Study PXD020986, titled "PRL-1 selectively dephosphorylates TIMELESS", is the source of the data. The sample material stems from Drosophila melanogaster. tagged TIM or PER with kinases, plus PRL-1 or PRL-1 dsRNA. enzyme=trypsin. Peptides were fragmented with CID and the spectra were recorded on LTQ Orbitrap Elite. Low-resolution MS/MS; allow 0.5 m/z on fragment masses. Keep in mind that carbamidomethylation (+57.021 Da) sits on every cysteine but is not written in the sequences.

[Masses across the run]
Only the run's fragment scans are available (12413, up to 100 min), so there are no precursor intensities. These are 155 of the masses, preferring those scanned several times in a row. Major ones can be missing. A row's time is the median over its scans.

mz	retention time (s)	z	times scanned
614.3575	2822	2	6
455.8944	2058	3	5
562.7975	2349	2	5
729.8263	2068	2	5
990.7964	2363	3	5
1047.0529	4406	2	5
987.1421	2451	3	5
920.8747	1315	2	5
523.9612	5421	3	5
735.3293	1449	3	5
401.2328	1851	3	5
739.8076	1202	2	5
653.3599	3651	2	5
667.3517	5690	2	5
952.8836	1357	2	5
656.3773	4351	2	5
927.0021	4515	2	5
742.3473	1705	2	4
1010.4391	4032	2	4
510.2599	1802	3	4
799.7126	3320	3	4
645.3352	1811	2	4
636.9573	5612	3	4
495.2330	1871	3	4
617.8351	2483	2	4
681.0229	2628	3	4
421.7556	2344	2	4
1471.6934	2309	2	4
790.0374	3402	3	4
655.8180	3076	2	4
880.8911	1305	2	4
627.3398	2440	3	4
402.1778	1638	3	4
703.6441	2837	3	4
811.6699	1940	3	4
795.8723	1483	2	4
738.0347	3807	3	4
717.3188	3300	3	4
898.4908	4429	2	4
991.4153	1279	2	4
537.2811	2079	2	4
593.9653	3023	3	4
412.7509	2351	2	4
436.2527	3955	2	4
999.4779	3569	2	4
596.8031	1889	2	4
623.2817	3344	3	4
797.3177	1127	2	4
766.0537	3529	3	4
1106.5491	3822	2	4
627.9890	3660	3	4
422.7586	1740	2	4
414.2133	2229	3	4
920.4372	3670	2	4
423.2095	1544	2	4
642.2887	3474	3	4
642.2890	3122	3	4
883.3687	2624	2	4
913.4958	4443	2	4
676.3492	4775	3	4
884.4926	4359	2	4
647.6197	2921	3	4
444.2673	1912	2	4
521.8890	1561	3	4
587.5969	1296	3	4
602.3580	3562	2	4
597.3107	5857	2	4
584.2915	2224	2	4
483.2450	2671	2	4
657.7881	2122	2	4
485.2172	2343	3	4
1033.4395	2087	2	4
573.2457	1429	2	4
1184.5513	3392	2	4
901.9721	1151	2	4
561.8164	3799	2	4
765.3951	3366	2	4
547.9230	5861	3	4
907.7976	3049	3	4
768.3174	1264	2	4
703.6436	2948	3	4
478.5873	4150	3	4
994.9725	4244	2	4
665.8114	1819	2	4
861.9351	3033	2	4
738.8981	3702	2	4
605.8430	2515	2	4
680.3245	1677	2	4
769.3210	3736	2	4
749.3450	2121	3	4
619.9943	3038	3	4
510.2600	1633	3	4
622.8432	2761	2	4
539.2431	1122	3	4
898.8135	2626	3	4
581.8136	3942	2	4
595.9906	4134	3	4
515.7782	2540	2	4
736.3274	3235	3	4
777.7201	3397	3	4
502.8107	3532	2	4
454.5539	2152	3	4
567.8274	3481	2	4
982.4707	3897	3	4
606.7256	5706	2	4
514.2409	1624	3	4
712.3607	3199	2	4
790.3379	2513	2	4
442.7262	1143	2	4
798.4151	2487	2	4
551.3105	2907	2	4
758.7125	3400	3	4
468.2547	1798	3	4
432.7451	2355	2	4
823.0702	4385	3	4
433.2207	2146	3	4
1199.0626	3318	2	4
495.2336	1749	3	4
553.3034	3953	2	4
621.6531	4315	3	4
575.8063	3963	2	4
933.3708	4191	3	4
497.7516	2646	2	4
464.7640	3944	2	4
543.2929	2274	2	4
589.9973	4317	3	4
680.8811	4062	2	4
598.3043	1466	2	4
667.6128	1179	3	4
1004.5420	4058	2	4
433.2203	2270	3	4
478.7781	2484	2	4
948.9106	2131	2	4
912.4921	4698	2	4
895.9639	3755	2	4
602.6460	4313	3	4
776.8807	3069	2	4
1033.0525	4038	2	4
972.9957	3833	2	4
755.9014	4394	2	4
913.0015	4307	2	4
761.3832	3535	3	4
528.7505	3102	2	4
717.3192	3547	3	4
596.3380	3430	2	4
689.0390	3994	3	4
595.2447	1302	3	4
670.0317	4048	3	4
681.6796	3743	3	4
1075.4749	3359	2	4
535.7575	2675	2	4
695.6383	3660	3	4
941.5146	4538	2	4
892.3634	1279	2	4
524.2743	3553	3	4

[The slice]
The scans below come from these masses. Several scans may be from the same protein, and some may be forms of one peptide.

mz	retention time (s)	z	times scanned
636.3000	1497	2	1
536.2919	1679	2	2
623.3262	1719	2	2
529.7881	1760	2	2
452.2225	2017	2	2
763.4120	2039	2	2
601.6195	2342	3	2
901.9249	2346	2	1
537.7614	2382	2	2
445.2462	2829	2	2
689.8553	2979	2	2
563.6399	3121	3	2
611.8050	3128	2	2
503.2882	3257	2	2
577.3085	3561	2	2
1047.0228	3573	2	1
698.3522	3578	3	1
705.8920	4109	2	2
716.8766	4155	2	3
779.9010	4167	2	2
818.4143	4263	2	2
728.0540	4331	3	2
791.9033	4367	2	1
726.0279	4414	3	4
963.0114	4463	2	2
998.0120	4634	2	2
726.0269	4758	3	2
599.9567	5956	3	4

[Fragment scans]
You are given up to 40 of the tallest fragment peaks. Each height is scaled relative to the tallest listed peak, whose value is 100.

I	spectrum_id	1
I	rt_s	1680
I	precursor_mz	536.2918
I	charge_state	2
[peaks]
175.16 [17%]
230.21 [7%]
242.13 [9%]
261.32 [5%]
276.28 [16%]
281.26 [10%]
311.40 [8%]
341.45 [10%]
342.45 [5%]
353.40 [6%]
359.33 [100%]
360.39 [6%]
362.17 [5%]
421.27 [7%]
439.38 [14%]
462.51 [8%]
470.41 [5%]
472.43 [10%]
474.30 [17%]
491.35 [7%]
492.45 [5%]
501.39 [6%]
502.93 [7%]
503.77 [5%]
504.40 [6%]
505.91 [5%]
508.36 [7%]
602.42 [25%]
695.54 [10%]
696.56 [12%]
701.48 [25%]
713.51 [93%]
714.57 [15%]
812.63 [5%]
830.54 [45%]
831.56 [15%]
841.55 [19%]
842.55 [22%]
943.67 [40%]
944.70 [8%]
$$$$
First choice: KLEVQDPSR
Estimated probability: 0.99
Protein: Uncharacterized protein CG7065 (CG7065, Q7YZA2)
Assigned peaks: 359.33 = y3, 713.51 = b6, 830.54 = y7, 943.67 = y8, 602.42 = y5, 701.48 = y6, 474.30 = y4, 175.16 = y1, 714.57 = b6 iso1, 831.56 = y7 iso1, 696.56 = b6-NH3, 472.43 = y8^2+, 695.54 = b6-H2O, 944.70 = y8 iso1, 360.39 = y3 iso1, 353.40 = b3-H2O, 470.41 = b4, 812.63 = y7-H2O

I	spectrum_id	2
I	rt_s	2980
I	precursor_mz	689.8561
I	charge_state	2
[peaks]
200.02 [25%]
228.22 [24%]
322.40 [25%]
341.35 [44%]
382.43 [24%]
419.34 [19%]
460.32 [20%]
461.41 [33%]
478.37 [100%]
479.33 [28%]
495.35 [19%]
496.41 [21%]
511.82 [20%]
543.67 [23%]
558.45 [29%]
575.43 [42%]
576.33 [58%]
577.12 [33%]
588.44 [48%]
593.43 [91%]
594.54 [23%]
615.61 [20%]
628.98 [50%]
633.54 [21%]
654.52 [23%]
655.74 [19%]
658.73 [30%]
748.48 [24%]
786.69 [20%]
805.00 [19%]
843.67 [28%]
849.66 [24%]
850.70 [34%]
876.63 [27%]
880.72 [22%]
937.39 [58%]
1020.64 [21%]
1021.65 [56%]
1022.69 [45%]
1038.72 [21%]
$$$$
First choice: NLITATGDDFRR
Estimated probability: 0.90
Protein: Uncharacterized protein CG7065 (CG7065, Q7YZA2)
Assigned peaks: 478.37 = y3, 593.43 = y4, 937.39 = y8, 576.33 = y10^2+ or y4-NH3, 341.35 = b3, 479.33 = y3 iso1, 748.48 = y6-NH3, 228.22 = b2, 654.52 = b7-NH3, 594.54 = y4 iso1, 1038.72 = y9, 496.41 = b5-NH3, 1020.64 = y9-H2O or a10, 460.32 = y3-H2O, 495.35 = b5-H2O

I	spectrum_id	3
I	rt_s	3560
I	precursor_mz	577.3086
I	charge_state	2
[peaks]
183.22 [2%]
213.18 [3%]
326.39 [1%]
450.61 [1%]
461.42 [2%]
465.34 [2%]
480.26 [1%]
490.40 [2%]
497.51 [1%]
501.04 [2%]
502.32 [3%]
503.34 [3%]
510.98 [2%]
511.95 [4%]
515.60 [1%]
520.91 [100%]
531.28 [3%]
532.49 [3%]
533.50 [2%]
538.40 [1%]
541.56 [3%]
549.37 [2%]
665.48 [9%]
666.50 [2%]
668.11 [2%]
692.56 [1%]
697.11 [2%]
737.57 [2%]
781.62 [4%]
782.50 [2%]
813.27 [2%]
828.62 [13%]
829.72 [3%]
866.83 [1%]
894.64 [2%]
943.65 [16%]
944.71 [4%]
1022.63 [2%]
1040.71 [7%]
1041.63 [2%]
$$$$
First choice: LPDYYEIIK
Estimated probability: 0.99
Protein: ATP-dependent helicase brm (brm, P25439)
Assigned peaks: 520.91 = y8^2+, 943.65 = y7, 828.62 = y6, 665.48 = y5, 1040.71 = y8, 511.95 = y8-H2O^2+, 944.71 = y7 iso1, 781.62 = b6, 829.72 = y6 iso1, 502.32 = y4, 461.42 = a4, 782.50 = b6 iso1, 1041.63 = y8 iso1, 666.50 = y5 iso1

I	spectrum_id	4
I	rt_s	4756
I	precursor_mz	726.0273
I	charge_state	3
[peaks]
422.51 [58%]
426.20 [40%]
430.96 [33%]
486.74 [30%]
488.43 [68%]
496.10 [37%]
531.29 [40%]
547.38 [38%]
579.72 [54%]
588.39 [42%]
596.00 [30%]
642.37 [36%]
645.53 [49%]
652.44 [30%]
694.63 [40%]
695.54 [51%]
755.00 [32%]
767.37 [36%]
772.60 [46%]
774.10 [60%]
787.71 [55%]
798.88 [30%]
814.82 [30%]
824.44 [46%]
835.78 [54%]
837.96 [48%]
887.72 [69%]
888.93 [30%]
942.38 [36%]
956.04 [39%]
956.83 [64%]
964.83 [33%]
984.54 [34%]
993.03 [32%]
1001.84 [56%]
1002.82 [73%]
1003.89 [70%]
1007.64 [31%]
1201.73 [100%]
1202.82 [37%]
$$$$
First choice: HKHSQELN(+0.98)SINDQLENLR
Estimated probability: 0.60
Lower-ranked matches: HKHSQ(+0.98)ELNSINDQLENLR 0.15; HKHSQELNSIN(+0.98)DQLENLR 0.05
The peaks do not settle the modification site.
Protein: Myosin heavy chain, non-muscle (zip, Q99323)
Assigned peaks (top candidate): 1201.73 = y10, 887.72 = y7 or y15^2+, 488.43 = b8^2+, 1001.84 = b17^2+ or y8, 645.53 = b11^2+, 772.60 = y6, 588.39 = b10^2+, 531.29 = y4, 956.04 = y16^2+, 1202.82 = y10 iso1, 430.96 = b7^2+ or b11^3+

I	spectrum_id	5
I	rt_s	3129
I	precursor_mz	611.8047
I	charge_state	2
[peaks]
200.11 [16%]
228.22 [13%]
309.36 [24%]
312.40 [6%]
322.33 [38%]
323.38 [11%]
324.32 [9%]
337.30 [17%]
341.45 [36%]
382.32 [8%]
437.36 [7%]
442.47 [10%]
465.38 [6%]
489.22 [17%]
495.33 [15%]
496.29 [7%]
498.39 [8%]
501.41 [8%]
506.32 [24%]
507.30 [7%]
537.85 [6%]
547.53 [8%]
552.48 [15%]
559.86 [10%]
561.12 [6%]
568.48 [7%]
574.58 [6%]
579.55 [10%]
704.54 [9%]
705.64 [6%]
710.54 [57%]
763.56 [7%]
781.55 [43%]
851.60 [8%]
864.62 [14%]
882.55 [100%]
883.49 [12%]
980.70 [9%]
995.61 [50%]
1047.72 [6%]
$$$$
Compared with scan 2, this peptide measures about 156.10 Da lighter. The peaks in common include scan 2's b2 and b3. Moved by the same mass: that scan's y3 to 322.33 (y2 here), y4 to 437.36 (y3 here), y8 to 781.55 (y7 here), y9 to 882.55 (y8 here).
First choice: NLITATGDDFR
Estimated probability: 0.99
Protein: Uncharacterized protein CG7065 (CG7065, Q7YZA2)
Assigned peaks: 882.55 = y8, 710.54 = y6, 995.61 = y9, 781.55 = y7, 322.33 = y2, 341.45 = b3, 552.48 = y4, 864.62 = y8-H2O, 228.22 = b2, 883.49 = y8 iso1, 442.47 = b4, 498.39 = y9^2+, 382.32 = y7-H2O^2+, 763.56 = y7-H2O, 437.36 = y3

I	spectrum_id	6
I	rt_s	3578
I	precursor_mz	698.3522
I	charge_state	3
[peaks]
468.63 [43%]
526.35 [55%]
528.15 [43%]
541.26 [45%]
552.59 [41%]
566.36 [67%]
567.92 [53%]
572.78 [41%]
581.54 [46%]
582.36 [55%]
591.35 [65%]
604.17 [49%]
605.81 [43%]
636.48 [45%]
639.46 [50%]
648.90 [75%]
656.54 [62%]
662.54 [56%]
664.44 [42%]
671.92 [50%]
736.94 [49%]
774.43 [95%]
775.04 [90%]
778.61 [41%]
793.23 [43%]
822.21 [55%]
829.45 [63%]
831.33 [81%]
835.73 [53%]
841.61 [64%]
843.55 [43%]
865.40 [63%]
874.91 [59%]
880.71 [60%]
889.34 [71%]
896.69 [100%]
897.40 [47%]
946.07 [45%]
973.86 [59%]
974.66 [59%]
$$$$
First choice: TEALENGAAGGLSSGVSQFGLK
Estimated probability: 0.60
Protein: Brahma associated protein 155 kDa (mor, Q9VF03), if the peptide is right
Assigned peaks: 896.69 = y19^2+, 778.61 = y7

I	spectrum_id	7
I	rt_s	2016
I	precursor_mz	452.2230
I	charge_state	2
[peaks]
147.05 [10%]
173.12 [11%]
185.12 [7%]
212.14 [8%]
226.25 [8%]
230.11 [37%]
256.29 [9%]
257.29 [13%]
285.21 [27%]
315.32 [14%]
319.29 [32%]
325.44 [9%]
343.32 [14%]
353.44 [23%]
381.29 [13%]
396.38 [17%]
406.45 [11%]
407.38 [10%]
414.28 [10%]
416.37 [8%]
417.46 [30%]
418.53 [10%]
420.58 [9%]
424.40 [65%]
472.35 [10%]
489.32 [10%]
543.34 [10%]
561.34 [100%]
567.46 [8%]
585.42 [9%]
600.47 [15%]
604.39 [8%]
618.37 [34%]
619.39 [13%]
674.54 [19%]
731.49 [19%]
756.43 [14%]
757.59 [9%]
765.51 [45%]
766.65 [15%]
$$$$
First choice: DGGLELGDK
Estimated probability: 0.99
Protein: Brahma associated protein 155 kDa (mor, Q9VF03)
Assigned peaks: 561.34 = y5, 230.11 = b3, 319.29 = y3, 674.54 = y6, 731.49 = y7, 343.32 = b4, 173.12 = b2, 147.05 = y1, 414.28 = y4-H2O, 543.34 = y5-H2O, 472.35 = b5, 585.42 = b6, 567.46 = b6-H2O, 212.14 = b3-H2O

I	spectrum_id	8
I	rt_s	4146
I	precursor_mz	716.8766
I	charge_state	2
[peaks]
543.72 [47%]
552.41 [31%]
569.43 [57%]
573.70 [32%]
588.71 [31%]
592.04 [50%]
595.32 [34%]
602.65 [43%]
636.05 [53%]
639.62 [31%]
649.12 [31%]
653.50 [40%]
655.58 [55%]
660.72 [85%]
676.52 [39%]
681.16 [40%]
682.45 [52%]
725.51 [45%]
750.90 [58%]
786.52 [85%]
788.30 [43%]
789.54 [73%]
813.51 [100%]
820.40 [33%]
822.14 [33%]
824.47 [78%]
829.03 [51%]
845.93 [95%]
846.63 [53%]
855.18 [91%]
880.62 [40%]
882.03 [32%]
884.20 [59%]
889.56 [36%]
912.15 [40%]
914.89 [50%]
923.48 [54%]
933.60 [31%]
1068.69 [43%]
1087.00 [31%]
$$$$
First choice: no confident match

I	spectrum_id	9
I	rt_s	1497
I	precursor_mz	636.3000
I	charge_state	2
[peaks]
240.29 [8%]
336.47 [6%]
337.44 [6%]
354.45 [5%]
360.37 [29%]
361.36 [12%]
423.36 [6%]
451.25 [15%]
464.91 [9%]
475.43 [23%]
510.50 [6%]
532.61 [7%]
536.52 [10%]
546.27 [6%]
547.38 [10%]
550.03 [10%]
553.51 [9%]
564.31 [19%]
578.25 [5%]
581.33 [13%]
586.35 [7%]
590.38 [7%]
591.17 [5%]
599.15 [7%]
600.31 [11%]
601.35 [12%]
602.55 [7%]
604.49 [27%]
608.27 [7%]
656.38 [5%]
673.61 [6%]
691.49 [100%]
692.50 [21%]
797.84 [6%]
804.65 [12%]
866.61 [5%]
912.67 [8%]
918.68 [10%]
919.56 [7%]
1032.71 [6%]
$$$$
First choice: (-17.03)-QKNNLSEDAGGR
Estimated probability: 0.99
Protein: Uncharacterized protein CG7065 (CG7065, Q7YZA2)
Assigned peaks: 691.49 = y7, 360.37 = y4, 604.49 = y6, 475.43 = y5, 692.50 = y7 iso1, 804.65 = y8, 918.68 = y9, 553.51 = a5, 912.67 = b8, 240.29 = b2, 586.35 = y6-H2O, 919.56 = y9 iso1, 336.47 = b3-H2O, 1032.71 = y10, 673.61 = y7-H2O, 354.45 = b3

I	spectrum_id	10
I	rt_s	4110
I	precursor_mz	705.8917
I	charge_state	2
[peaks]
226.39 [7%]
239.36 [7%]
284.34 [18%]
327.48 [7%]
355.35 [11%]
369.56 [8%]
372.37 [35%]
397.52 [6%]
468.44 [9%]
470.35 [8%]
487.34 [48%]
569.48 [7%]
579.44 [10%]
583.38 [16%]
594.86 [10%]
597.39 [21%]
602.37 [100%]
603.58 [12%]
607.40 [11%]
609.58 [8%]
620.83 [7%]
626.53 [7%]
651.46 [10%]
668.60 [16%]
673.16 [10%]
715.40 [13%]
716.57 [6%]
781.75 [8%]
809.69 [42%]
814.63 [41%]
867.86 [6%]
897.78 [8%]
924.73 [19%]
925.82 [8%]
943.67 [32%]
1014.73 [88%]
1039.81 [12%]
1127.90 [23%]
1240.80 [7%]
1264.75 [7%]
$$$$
First choice: GILIAEVLDDPQK
Estimated probability: 0.99
Protein: Uncharacterized protein CG7065 (CG7065, Q7YZA2)
Assigned peaks: 602.37 = y5, 1014.73 = y9, 487.34 = y4, 809.69 = b8, 814.63 = y7, 372.37 = y3, 943.67 = y8, 1127.90 = y10, 597.39 = b6, 924.73 = b9, 284.34 = b3, 668.60 = a7 or y12-H2O^2+, 715.40 = y6, 1039.81 = b10, 355.35 = y3-NH3, 579.44 = b6-H2O, 468.44 = b5, 369.56 = a4, 925.82 = b9 iso1, 470.35 = y4-NH3, 781.75 = a8, 569.48 = a6, 1240.80 = y11, 1264.75 = b12, 397.52 = b4, 716.57 = y6 iso1

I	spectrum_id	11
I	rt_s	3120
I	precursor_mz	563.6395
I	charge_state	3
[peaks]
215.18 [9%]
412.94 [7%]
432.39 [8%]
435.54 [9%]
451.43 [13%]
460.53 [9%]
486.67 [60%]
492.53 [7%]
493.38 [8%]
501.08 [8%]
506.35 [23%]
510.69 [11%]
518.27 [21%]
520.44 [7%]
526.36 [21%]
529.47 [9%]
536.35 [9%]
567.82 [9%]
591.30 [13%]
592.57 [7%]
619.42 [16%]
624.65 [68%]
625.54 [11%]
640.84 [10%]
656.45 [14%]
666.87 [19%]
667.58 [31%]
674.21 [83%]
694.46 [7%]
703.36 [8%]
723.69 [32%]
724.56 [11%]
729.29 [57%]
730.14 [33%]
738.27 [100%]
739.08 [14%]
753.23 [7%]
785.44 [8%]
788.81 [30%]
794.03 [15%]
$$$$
First choice: LTQVLNTHYIAPYR
Estimated probability: 0.99
Protein: ATP-dependent helicase brm (brm, P25439)
Assigned peaks: 738.27 = y12^2+, 674.21 = y11^2+, 624.65 = y10^2+, 667.58 = b12-H2O^2+, 788.81 = y13^2+, 506.35 = y4, 619.42 = y5, 510.69 = y8^2+, 215.18 = b2, 460.53 = y7^2+, 567.82 = y9^2+, 592.57 = b10^2+, 492.53 = y12^3+

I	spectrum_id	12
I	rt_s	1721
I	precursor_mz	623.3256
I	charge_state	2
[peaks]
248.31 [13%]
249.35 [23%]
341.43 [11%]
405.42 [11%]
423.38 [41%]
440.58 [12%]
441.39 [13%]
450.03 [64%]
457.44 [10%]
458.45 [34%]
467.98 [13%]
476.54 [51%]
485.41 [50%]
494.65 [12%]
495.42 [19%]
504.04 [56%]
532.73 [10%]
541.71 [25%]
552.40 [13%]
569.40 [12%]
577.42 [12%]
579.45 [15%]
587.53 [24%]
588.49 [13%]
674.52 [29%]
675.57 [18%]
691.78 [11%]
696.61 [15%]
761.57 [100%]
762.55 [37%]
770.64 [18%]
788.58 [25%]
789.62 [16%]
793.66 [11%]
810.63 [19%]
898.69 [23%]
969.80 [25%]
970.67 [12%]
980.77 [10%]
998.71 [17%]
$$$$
First choice: YLAHSSEPITK
Estimated probability: 0.99
Protein: Brahma associated protein 155 kDa (mor, Q9VF03)
Assigned peaks: 761.57 = y7, 450.03 = y8^2+, 476.54 = y9-H2O^2+, 485.41 = b4, 762.55 = y7 iso1, 458.45 = y4, 674.52 = y6, 788.58 = b7, 969.80 = y9, 587.53 = y5, 898.69 = y8, 249.35 = a2, 998.71 = b9, 789.62 = b7 iso1, 248.31 = y2, 441.39 = y4-NH3, 970.67 = y9 iso1, 457.44 = a4

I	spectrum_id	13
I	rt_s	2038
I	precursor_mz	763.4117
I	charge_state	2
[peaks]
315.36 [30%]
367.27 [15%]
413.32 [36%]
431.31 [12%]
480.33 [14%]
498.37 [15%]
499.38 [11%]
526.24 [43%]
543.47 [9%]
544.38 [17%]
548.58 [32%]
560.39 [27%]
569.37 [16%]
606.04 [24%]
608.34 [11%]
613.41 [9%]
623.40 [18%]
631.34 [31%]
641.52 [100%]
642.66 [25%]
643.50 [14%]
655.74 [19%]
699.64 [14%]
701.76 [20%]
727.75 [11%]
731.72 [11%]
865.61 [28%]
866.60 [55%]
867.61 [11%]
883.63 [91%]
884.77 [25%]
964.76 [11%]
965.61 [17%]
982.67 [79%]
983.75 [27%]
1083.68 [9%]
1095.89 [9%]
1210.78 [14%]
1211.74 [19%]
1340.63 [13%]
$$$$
First choice: ESVDIVNKPTGAPAK
Estimated probability: 0.99
Protein: Uncharacterized protein CG7065 (CG7065, Q7YZA2)
Assigned peaks: 641.52 = y7, 883.63 = y9, 982.67 = y10, 866.60 = y9-NH3, 413.32 = b4-H2O, 548.58 = y11^2+, 315.36 = y3, 865.61 = y9-H2O, 983.75 = y10 iso1, 884.77 = y9 iso1, 642.66 = y7 iso1, 606.04 = y12^2+, 1211.74 = b12, 655.74 = y13^2+, 623.40 = y7-H2O, 965.61 = b9-NH3 or y10-NH3, 544.38 = b5 or y6, 1210.78 = y12, 431.31 = b4, 964.76 = y10-H2O or b9-H2O, 1095.89 = y11, 1083.68 = b10

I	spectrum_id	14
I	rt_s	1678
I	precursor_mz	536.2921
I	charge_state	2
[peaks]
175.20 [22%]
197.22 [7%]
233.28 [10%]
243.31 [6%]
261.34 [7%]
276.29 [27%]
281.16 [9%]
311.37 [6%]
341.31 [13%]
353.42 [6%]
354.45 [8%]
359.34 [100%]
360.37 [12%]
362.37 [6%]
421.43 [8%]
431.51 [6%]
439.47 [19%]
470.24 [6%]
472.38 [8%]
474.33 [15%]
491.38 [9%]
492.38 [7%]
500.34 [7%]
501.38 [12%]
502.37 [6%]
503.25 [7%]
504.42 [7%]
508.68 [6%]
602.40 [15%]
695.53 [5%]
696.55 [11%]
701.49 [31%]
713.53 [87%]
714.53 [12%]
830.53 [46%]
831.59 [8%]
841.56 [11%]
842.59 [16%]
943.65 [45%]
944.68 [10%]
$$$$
Same precursor as scan 1 and at about the same time. Recurring here: scan 1's y1, y3, y4, y5, y6, y7, y8 and y8^2+.
First choice: KLEVQDPSR
Estimated probability: 0.99
Protein: Uncharacterized protein CG7065 (CG7065, Q7YZA2)
Assigned peaks: 359.34 = y3, 713.53 = b6, 830.53 = y7, 943.65 = y8, 701.49 = y6, 175.20 = y1, 602.40 = y5, 474.33 = y4, 341.31 = y3-H2O, 714.53 = b6 iso1, 360.37 = y3 iso1, 696.55 = b6-NH3, 944.68 = y8 iso1, 831.59 = y7 iso1, 354.45 = b3-NH3, 472.38 = y8^2+, 353.42 = b3-H2O, 695.53 = b6-H2O

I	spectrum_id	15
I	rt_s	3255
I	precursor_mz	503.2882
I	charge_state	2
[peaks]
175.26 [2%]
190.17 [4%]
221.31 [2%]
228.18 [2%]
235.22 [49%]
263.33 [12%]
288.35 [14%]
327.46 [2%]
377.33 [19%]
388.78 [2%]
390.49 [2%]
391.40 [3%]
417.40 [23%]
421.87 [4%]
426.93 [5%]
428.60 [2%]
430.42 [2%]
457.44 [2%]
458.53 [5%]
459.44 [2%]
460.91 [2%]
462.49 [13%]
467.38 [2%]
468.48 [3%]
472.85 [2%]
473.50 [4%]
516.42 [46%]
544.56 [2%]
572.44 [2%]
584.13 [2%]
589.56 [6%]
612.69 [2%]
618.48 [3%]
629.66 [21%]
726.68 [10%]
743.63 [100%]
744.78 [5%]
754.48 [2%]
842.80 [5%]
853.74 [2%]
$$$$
First choice: YVNLVELR
Estimated probability: 0.99
Protein: Uncharacterized protein CG7065 (CG7065, Q7YZA2)
Assigned peaks: 743.63 = y6, 235.22 = a2, 516.42 = y4, 417.40 = y3, 629.66 = y5, 377.33 = b3, 288.35 = y2, 462.49 = a4, 263.33 = b2, 726.68 = y6-NH3, 589.56 = b5, 744.78 = y6 iso1, 842.80 = y7, 473.50 = b4-NH3, 421.87 = y7^2+, 175.26 = y1

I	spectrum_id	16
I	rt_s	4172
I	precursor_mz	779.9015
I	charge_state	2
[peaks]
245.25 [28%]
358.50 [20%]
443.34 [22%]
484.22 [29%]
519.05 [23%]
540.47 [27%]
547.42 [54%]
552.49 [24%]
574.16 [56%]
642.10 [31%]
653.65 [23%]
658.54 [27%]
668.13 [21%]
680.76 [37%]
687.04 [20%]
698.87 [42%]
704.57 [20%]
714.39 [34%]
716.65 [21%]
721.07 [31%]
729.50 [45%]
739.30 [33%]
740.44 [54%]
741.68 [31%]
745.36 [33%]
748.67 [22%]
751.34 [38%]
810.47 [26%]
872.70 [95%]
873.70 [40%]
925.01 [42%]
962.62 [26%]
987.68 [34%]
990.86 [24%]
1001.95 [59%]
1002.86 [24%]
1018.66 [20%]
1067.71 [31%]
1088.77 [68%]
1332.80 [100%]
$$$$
First choice: LIDESELPDWLTK
Estimated probability: 0.90
Protein: ATP-dependent helicase brm (brm, P25439)
Assigned peaks: 1332.80 = y11, 872.70 = y7, 1088.77 = y9, 547.42 = y4, 873.70 = y7 iso1, 540.47 = b5-H2O, 443.34 = a4

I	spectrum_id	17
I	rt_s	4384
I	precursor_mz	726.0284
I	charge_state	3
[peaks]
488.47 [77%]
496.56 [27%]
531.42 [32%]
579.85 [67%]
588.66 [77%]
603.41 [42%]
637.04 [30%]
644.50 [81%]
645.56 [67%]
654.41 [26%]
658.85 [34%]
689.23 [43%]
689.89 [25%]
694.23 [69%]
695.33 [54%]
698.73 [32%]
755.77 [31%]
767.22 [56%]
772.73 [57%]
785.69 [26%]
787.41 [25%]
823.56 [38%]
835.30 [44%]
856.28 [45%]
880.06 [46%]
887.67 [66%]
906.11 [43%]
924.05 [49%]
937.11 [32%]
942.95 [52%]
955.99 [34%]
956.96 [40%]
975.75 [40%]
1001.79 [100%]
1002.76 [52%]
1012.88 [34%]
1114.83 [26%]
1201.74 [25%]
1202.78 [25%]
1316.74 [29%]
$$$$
First choice: HKHSQELN(+0.98)SINDQLENLR
Estimated probability: 0.70
Lower-ranked matches: HKHSQELNSIN(+0.98)DQLENLR 0.20
The peaks do not settle the modification site.
Protein: Myosin heavy chain, non-muscle (zip, Q99323)
Assigned peaks (top candidate): 1001.79 = y8, 644.50 = y5, 588.66 = b10^2+, 488.47 = b8^2+, 887.67 = y7, 772.73 = y6, 767.22 = b13^2+, 1002.76 = y8 iso1, 975.75 = b8, 823.56 = b14^2+, 531.42 = y4, 1316.74 = y11, 1114.83 = y9, 1201.74 = y10

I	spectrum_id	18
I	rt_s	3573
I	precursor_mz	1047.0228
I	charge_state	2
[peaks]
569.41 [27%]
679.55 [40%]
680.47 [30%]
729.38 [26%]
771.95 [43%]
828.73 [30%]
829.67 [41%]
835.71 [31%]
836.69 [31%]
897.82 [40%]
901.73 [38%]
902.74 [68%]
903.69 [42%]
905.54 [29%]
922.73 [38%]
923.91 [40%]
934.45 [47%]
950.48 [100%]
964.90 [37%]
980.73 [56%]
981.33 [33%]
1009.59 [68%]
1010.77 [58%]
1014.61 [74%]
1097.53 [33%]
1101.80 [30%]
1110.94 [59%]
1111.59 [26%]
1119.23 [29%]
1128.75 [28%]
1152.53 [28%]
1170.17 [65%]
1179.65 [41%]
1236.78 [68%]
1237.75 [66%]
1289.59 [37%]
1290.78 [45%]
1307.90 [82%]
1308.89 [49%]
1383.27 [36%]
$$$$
First choice: TEALENGAAGGLSSGVSQFGLK
Estimated probability: 0.90
Protein: Brahma associated protein 155 kDa (mor, Q9VF03)
Assigned peaks: 1307.90 = y14, 1009.59 = y10, 1236.78 = y13, 1237.75 = y13 iso1, 1308.89 = y14 iso1, 1179.65 = y12, 679.55 = y6, 922.73 = y9, 835.71 = y8, 905.54 = y9-NH3

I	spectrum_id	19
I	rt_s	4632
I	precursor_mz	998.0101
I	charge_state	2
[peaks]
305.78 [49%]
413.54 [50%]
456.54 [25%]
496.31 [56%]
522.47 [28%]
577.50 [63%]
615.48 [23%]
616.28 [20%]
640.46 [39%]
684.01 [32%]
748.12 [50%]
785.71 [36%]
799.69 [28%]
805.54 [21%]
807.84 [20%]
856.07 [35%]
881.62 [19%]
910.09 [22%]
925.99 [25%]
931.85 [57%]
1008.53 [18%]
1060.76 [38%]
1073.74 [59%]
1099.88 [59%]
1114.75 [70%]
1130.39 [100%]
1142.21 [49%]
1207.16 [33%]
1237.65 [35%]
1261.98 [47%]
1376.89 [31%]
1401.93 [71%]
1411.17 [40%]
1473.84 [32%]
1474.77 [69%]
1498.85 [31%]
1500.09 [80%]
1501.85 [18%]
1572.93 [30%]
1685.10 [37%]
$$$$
First choice: RHEVPPHVFAITDSAYR
Estimated probability: 0.90
Protein: Myosin heavy chain, non-muscle (zip, Q99323)
Assigned peaks: 1500.09 = b13, 1099.88 = b9, 496.31 = y4, 640.46 = y11^2+, 1473.84 = y13, 1376.89 = y12, 1572.93 = y14, 522.47 = b4 or y9^2+

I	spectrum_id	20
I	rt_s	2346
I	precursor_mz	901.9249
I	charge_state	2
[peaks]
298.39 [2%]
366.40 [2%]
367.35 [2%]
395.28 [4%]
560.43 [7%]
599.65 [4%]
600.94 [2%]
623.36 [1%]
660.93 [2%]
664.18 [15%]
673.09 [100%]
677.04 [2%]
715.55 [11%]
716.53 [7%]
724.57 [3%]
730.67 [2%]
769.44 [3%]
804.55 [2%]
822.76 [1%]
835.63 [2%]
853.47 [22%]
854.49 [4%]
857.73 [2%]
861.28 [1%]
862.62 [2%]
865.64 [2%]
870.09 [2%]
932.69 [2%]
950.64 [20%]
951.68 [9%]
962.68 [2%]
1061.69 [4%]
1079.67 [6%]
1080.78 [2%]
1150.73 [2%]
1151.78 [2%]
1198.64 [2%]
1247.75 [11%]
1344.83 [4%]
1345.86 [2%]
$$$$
First choice: DLDDPPAEPNVQEVHK
Estimated probability: 0.90
Protein: Brahma associated protein 155 kDa (mor, Q9VF03)
Assigned peaks: 673.09 = y12^2+, 853.47 = b8, 950.64 = y8, 664.18 = y12-H2O^2+, 1247.75 = y11, 951.68 = y8 iso1, 1079.67 = y9, 1061.69 = y9-H2O, 854.49 = b8 iso1, 1344.83 = y12, 724.57 = b7, 730.67 = y13^2+, 1150.73 = y10, 1080.78 = y9 iso1, 1345.86 = y12 iso1

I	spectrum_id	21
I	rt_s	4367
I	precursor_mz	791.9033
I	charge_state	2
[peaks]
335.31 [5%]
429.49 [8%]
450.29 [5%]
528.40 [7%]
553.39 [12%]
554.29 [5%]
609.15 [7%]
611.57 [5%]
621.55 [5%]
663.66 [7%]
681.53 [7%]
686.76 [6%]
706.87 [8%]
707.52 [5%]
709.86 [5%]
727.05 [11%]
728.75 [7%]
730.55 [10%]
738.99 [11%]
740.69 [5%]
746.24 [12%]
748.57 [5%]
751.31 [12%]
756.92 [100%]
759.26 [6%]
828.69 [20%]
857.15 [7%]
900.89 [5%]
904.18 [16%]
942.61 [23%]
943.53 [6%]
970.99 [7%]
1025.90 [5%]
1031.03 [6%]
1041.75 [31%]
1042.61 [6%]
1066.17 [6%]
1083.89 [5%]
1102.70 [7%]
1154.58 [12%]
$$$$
First choice: ISDLIVNFQAFCR
Estimated probability: 0.99
Protein: Myosin heavy chain, non-muscle (zip, Q99323)
Assigned peaks: 1041.75 = y8, 942.61 = y7, 828.69 = y6, 553.39 = y4, 1154.58 = y9, 429.49 = b4, 681.53 = y5, 943.53 = y7 iso1, 1042.61 = y8 iso1, 554.29 = y4 iso1, 1083.89 = b10-H2O, 335.31 = y2

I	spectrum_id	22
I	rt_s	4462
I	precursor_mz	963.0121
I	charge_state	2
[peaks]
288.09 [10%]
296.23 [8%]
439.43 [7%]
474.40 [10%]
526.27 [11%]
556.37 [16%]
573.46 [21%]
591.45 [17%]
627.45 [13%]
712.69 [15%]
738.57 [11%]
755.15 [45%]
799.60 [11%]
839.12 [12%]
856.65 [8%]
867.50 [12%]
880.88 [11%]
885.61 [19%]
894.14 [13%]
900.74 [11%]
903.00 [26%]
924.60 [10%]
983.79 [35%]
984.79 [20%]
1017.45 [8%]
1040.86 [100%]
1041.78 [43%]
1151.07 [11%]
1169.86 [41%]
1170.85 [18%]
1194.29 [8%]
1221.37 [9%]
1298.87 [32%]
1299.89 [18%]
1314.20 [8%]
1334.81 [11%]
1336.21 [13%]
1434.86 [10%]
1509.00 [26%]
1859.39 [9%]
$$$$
First choice: EASEPIEEGPLTVVSVLR
Estimated probability: 0.90
Protein: Uncharacterized protein CG7065 (CG7065, Q7YZA2)
Assigned peaks: 1040.86 = y10, 755.15 = y14^2+, 1041.78 = y10 iso1, 1169.86 = y11, 983.79 = y9, 1298.87 = y12, 1509.00 = y14, 573.46 = y5, 984.79 = y9 iso1, 885.61 = b8, 1299.89 = y12 iso1, 1170.85 = y11 iso1, 627.45 = b6, 867.50 = b8-H2O, 1334.81 = b13-H2O, 738.57 = b7-H2O, 924.60 = b9-H2O, 1434.86 = b14-NH3, 474.40 = y4

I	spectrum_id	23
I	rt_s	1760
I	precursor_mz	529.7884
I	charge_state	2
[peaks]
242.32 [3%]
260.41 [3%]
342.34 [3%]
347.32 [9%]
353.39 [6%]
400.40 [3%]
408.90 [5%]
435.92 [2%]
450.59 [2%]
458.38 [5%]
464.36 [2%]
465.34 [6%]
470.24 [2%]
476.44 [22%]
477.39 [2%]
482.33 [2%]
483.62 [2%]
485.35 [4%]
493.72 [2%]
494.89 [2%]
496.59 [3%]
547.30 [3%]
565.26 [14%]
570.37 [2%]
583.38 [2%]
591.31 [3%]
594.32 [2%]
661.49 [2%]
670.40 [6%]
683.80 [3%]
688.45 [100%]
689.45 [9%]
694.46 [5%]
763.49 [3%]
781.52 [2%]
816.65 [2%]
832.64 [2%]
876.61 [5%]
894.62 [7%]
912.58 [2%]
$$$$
First choice: ELKPDESIK
Estimated probability: 0.99
Protein: Uncharacterized protein CG7065 (CG7065, Q7YZA2)
Assigned peaks: 688.45 = y6, 476.44 = y4, 565.26 = b5-H2O, 689.45 = y6 iso1, 347.32 = y3, 894.62 = b8-H2O, 465.34 = y8^2+, 670.40 = y6-H2O, 353.39 = b3-H2O, 694.46 = b6-H2O, 408.90 = y7^2+, 458.38 = y4-H2O, 260.41 = y2, 591.31 = y5, 242.32 = y2-H2O, 583.38 = b5, 816.65 = y7, 781.52 = b7-H2O, 477.39 = y4 iso1

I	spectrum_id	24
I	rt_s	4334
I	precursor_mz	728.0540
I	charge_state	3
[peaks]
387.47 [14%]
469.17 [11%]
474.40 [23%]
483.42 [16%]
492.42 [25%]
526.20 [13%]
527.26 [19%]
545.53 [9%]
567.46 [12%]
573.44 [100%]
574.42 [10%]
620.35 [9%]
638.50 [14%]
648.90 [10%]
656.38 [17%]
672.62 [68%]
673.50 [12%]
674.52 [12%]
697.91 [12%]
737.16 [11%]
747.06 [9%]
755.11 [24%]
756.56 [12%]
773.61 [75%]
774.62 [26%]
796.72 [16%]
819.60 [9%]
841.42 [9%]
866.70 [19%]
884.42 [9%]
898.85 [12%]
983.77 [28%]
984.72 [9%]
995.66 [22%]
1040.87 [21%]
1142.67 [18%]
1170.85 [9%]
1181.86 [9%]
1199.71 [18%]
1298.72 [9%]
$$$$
Relative to scan 22, the neutral mass is about 257.13 Da heavier. Recurring here: that scan's y4, y5, y9, y10 and y14^2+. Moved by the same mass: scan 22's b8 to 1142.67 (b10 here).
First choice: EKEASEPIEEGPLTVVSVLR
Estimated probability: 0.99
Protein: Uncharacterized protein CG7065 (CG7065, Q7YZA2)
Assigned peaks: 573.44 = y5, 773.61 = y7, 672.62 = y6, 983.77 = y9, 774.62 = y7 iso1, 755.11 = y14^2+, 474.40 = y4, 995.66 = b9-H2O or b19-H2O^2+, 1040.87 = y10, 1199.71 = b11, 1142.67 = b10, 656.38 = b6-H2O, 796.72 = b15-H2O^2+, 387.47 = y3, 674.52 = b6, 898.85 = y17^2+ or b17^2+, 673.50 = y6 iso1, 574.42 = y5 iso1, 648.90 = b12^2+, 545.53 = b5, 819.60 = y15^2+, 984.72 = y9 iso1

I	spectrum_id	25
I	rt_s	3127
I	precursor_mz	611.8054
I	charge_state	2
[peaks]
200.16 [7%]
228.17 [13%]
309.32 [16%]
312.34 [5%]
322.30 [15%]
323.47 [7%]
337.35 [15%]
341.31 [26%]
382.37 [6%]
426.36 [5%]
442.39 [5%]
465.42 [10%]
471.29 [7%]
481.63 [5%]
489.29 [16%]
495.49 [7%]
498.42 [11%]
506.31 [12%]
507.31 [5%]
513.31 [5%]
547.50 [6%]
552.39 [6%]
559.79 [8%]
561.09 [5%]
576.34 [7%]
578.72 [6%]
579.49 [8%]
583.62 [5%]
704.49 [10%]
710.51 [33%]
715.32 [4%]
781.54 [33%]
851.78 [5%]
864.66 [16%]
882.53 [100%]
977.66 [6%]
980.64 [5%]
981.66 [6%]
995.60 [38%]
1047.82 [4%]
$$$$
The same precursor as scan 5 and at about the same time. The peaks in common include scan 5's b4, y2, y4, y6, y7, y8, y9 and y9^2+.
First choice: NLITATGDDFR
Estimated probability: 0.99
Protein: Uncharacterized protein CG7065 (CG7065, Q7YZA2)
Assigned peaks: 882.53 = y8, 995.60 = y9, 710.51 = y6, 781.54 = y7, 341.31 = b3, 489.29 = y9-H2O^2+, 322.30 = y2, 228.17 = b2, 498.42 = y9^2+, 495.49 = b5-H2O, 200.16 = a2, 977.66 = y9-H2O, 552.39 = y4, 442.39 = b4, 513.31 = b5

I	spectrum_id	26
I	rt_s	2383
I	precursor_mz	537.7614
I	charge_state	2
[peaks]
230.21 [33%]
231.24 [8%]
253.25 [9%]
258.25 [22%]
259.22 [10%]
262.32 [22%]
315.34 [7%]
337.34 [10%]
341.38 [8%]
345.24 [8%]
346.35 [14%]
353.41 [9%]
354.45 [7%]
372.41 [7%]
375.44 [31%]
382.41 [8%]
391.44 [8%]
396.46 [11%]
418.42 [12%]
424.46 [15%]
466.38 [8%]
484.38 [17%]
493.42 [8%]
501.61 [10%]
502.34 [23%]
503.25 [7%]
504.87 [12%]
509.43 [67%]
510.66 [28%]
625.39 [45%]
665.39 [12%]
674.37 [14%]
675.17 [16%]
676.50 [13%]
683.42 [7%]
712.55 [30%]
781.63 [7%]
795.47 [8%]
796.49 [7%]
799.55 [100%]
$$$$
First choice: QFSSSYLSR
Estimated probability: 0.95
Protein: Keratin, type I cytoskeletal 9 (KRT9, P35527, Homo sapiens) (or a close relative), a common contaminant
Assigned peaks: 799.55 = y7, 625.39 = y5, 375.44 = y3, 712.55 = y6, 262.32 = y2, 258.25 = b2-H2O, 346.35 = b3-NH3, 795.47 = b7-H2O, 391.44 = y7-H2O^2+, 345.24 = b3-H2O, 683.42 = b6-NH3, 781.63 = y7-H2O

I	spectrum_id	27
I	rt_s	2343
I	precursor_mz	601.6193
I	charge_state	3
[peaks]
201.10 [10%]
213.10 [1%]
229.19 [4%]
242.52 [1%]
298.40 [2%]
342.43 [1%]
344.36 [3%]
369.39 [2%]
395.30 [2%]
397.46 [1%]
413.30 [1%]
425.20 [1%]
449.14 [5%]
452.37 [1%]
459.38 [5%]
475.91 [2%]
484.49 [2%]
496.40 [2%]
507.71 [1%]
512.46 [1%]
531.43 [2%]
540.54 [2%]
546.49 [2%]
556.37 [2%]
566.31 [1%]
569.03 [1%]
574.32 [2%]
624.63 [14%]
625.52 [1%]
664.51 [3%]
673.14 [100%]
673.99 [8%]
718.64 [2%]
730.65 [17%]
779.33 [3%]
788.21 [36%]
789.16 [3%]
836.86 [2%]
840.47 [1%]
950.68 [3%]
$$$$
Same neutral mass as scan 20, at another charge and at about the same time. The peaks in common include scan 20's y8, y12^2+ and y13^2+.
First choice: DLDDPPAEPNVQEVHK
Estimated probability: 0.99
Protein: Brahma associated protein 155 kDa (mor, Q9VF03)
Assigned peaks: 673.14 = y12^2+, 788.21 = y14^2+, 730.65 = y13^2+, 624.63 = y11^2+, 459.38 = b4, 449.14 = y12^3+, 229.19 = b2, 344.36 = b3, 950.68 = y8, 556.37 = b5

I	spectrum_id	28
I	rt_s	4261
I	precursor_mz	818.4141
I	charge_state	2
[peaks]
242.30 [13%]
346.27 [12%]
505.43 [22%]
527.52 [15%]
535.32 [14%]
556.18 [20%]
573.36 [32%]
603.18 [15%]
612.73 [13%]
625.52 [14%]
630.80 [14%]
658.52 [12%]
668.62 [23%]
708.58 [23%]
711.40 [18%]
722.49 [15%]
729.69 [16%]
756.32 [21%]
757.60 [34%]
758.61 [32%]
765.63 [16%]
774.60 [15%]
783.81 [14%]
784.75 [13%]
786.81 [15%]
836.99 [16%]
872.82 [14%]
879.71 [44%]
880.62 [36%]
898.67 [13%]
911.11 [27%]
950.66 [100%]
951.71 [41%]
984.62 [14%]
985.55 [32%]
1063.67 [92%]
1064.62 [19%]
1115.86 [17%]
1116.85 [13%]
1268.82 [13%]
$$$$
First choice: DTENIIANLM(+15.99)GTLSK
Estimated probability: 0.99
Protein: Uncharacterized protein CG7065 (CG7065, Q7YZA2)
Assigned peaks: 950.66 = y9, 1063.67 = y10, 879.71 = y8, 951.71 = y9 iso1, 757.60 = b7, 573.36 = b5, 668.62 = b6-H2O, 505.43 = y5, 556.18 = b5-NH3, 1064.62 = y10 iso1, 765.63 = y7, 984.62 = b9, 658.52 = a6, 346.27 = b3

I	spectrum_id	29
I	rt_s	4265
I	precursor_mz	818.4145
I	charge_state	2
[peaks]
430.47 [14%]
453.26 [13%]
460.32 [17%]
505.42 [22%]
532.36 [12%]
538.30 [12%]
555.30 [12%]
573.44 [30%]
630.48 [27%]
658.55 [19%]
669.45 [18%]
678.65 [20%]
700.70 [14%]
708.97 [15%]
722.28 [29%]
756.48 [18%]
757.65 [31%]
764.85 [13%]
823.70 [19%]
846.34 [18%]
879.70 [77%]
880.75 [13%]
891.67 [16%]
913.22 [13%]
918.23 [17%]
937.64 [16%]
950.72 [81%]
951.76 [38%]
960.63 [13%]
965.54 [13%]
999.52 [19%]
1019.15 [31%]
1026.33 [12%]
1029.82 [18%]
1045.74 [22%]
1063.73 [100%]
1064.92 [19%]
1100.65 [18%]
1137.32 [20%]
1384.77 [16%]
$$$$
The same precursor as scan 28 and at about the same time. Recurring here: scan 28's b5, b7, y5, y8, y9 and y10.
First choice: DTENIIANLM(+15.99)GTLSK
Estimated probability: 0.90
Protein: Uncharacterized protein CG7065 (CG7065, Q7YZA2)
Assigned peaks: 1063.73 = y10, 950.72 = y9, 879.70 = y8, 951.76 = y9 iso1, 757.65 = b7, 573.44 = b5, 505.42 = y5, 1045.74 = y10-H2O, 1064.92 = y10 iso1, 658.55 = a6, 669.45 = b6-NH3, 460.32 = b4, 1384.77 = b13-H2O, 430.47 = y4-H2O, 880.75 = y8 iso1, 555.30 = b5-H2O

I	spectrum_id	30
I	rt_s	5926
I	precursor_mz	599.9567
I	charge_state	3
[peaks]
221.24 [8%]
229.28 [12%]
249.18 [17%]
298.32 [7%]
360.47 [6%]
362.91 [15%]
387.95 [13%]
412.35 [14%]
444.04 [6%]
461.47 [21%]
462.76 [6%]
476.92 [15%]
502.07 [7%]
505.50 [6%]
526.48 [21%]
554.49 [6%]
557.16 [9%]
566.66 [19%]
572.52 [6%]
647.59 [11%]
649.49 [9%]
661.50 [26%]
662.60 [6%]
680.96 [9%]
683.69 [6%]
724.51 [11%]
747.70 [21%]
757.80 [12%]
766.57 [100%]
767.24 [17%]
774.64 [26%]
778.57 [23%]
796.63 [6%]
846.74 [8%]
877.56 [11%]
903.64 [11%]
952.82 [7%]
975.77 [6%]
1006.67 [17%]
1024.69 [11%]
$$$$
First choice: no peptide assigned

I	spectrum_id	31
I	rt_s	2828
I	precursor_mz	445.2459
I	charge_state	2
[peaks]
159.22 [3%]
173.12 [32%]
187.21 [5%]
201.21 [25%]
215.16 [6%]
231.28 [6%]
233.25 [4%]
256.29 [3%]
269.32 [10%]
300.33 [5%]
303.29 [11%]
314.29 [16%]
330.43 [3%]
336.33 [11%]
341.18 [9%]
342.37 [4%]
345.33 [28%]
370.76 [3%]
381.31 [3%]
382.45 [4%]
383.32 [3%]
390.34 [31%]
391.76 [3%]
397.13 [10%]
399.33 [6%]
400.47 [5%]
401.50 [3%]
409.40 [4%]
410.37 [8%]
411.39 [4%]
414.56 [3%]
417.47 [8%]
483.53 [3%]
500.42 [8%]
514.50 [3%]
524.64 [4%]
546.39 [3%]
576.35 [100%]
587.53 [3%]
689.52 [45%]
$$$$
First choice: SILCIQR
Estimated probability: 0.25
Lower-ranked matches: AELICRK 0.15
More than one peptide fits the precursor and some of the fragments.
Protein: Tetratricopeptide repeat protein 19 homolog, mitochondrial (Ttc19, Q8SYD0), if the peptide is right
Assigned peaks (top candidate): 576.35 = y4, 689.52 = y5, 173.12 = a2, 345.33 = y5^2+, 201.21 = b2, 314.29 = b3, 303.29 = y2, 399.33 = y3-NH3, 587.53 = b5

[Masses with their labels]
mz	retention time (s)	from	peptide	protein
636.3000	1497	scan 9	(-17.03)-QKNNLSEDAGGR	CG7065
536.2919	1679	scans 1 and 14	KLEVQDPSR	CG7065
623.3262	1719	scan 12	YLAHSSEPITK	mor
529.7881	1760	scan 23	ELKPDESIK	CG7065
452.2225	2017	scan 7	DGGLELGDK	mor
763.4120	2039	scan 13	ESVDIVNKPTGAPAK	CG7065
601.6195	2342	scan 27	DLDDPPAEPNVQEVHK	mor
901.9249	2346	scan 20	DLDDPPAEPNVQEVHK	mor
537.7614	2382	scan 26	QFSSSYLSR	KRT9 of Homo sapiens (or a close relative), a contaminant
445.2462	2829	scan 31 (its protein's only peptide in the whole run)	SILCIQR (only a guess)	Ttc19, if the peptide is right (rests on one peptide)
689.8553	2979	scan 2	NLITATGDDFRR	CG7065
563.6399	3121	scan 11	LTQVLNTHYIAPYR	brm
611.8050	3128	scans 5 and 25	NLITATGDDFR	CG7065
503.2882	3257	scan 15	YVNLVELR	CG7065
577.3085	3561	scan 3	LPDYYEIIK	brm
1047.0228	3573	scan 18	TEALENGAAGGLSSGVSQFGLK	mor
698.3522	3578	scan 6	TEALENGAAGGLSSGVSQFGLK (uncertain)	mor, if the peptide is right
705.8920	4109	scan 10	GILIAEVLDDPQK	CG7065
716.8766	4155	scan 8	unknown	-
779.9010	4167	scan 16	LIDESELPDWLTK	brm
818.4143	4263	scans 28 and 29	DTENIIANLM(+15.99)GTLSK	CG7065
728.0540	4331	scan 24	EKEASEPIEEGPLTVVSVLR	CG7065
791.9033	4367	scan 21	ISDLIVNFQAFCR	zip
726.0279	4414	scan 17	HKHSQELN(+0.98)SINDQLENLR (site uncertain)	zip
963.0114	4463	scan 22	EASEPIEEGPLTVVSVLR	CG7065
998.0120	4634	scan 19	RHEVPPHVFAITDSAYR	zip
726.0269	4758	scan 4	HKHSQELN(+0.98)SINDQLENLR (site uncertain)	zip
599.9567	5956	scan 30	unknown	-

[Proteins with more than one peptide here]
- Scans 1, 2, 5, 9, 10, 13, 14, 15, 22, 23, 24, 25, 28 and 29: 11 peptides of Uncharacterized protein CG7065 (CG7065, Q7YZA2). These scans cover residues 126-137, 170-178, 228-239, 585-604, 660-672, 806-820, 865-873, 880-887 and 1047-1061 of its 1231 residues.
- Scans 3, 11 and 16: 3 peptides of ATP-dependent helicase brm (brm, P25439). These scans cover residues 912-925, 1323-1335 and 1460-1468 of its 1638 residues.
- Scans 4, 17, 19 and 21: 3 peptides of Myosin heavy chain, non-muscle (zip, Q99323). These scans cover residues 194-210, 870-882 and 1283-1300 of its 2057 residues.
- Scans 7, 12, 18, 20 and 27: 4 peptides of Brahma associated protein 155 kDa (mor, Q9VF03). These scans cover residues 40-50, 347-362, 595-603 and 611-632 of its 1209 residues. Scan 6 may belong here too.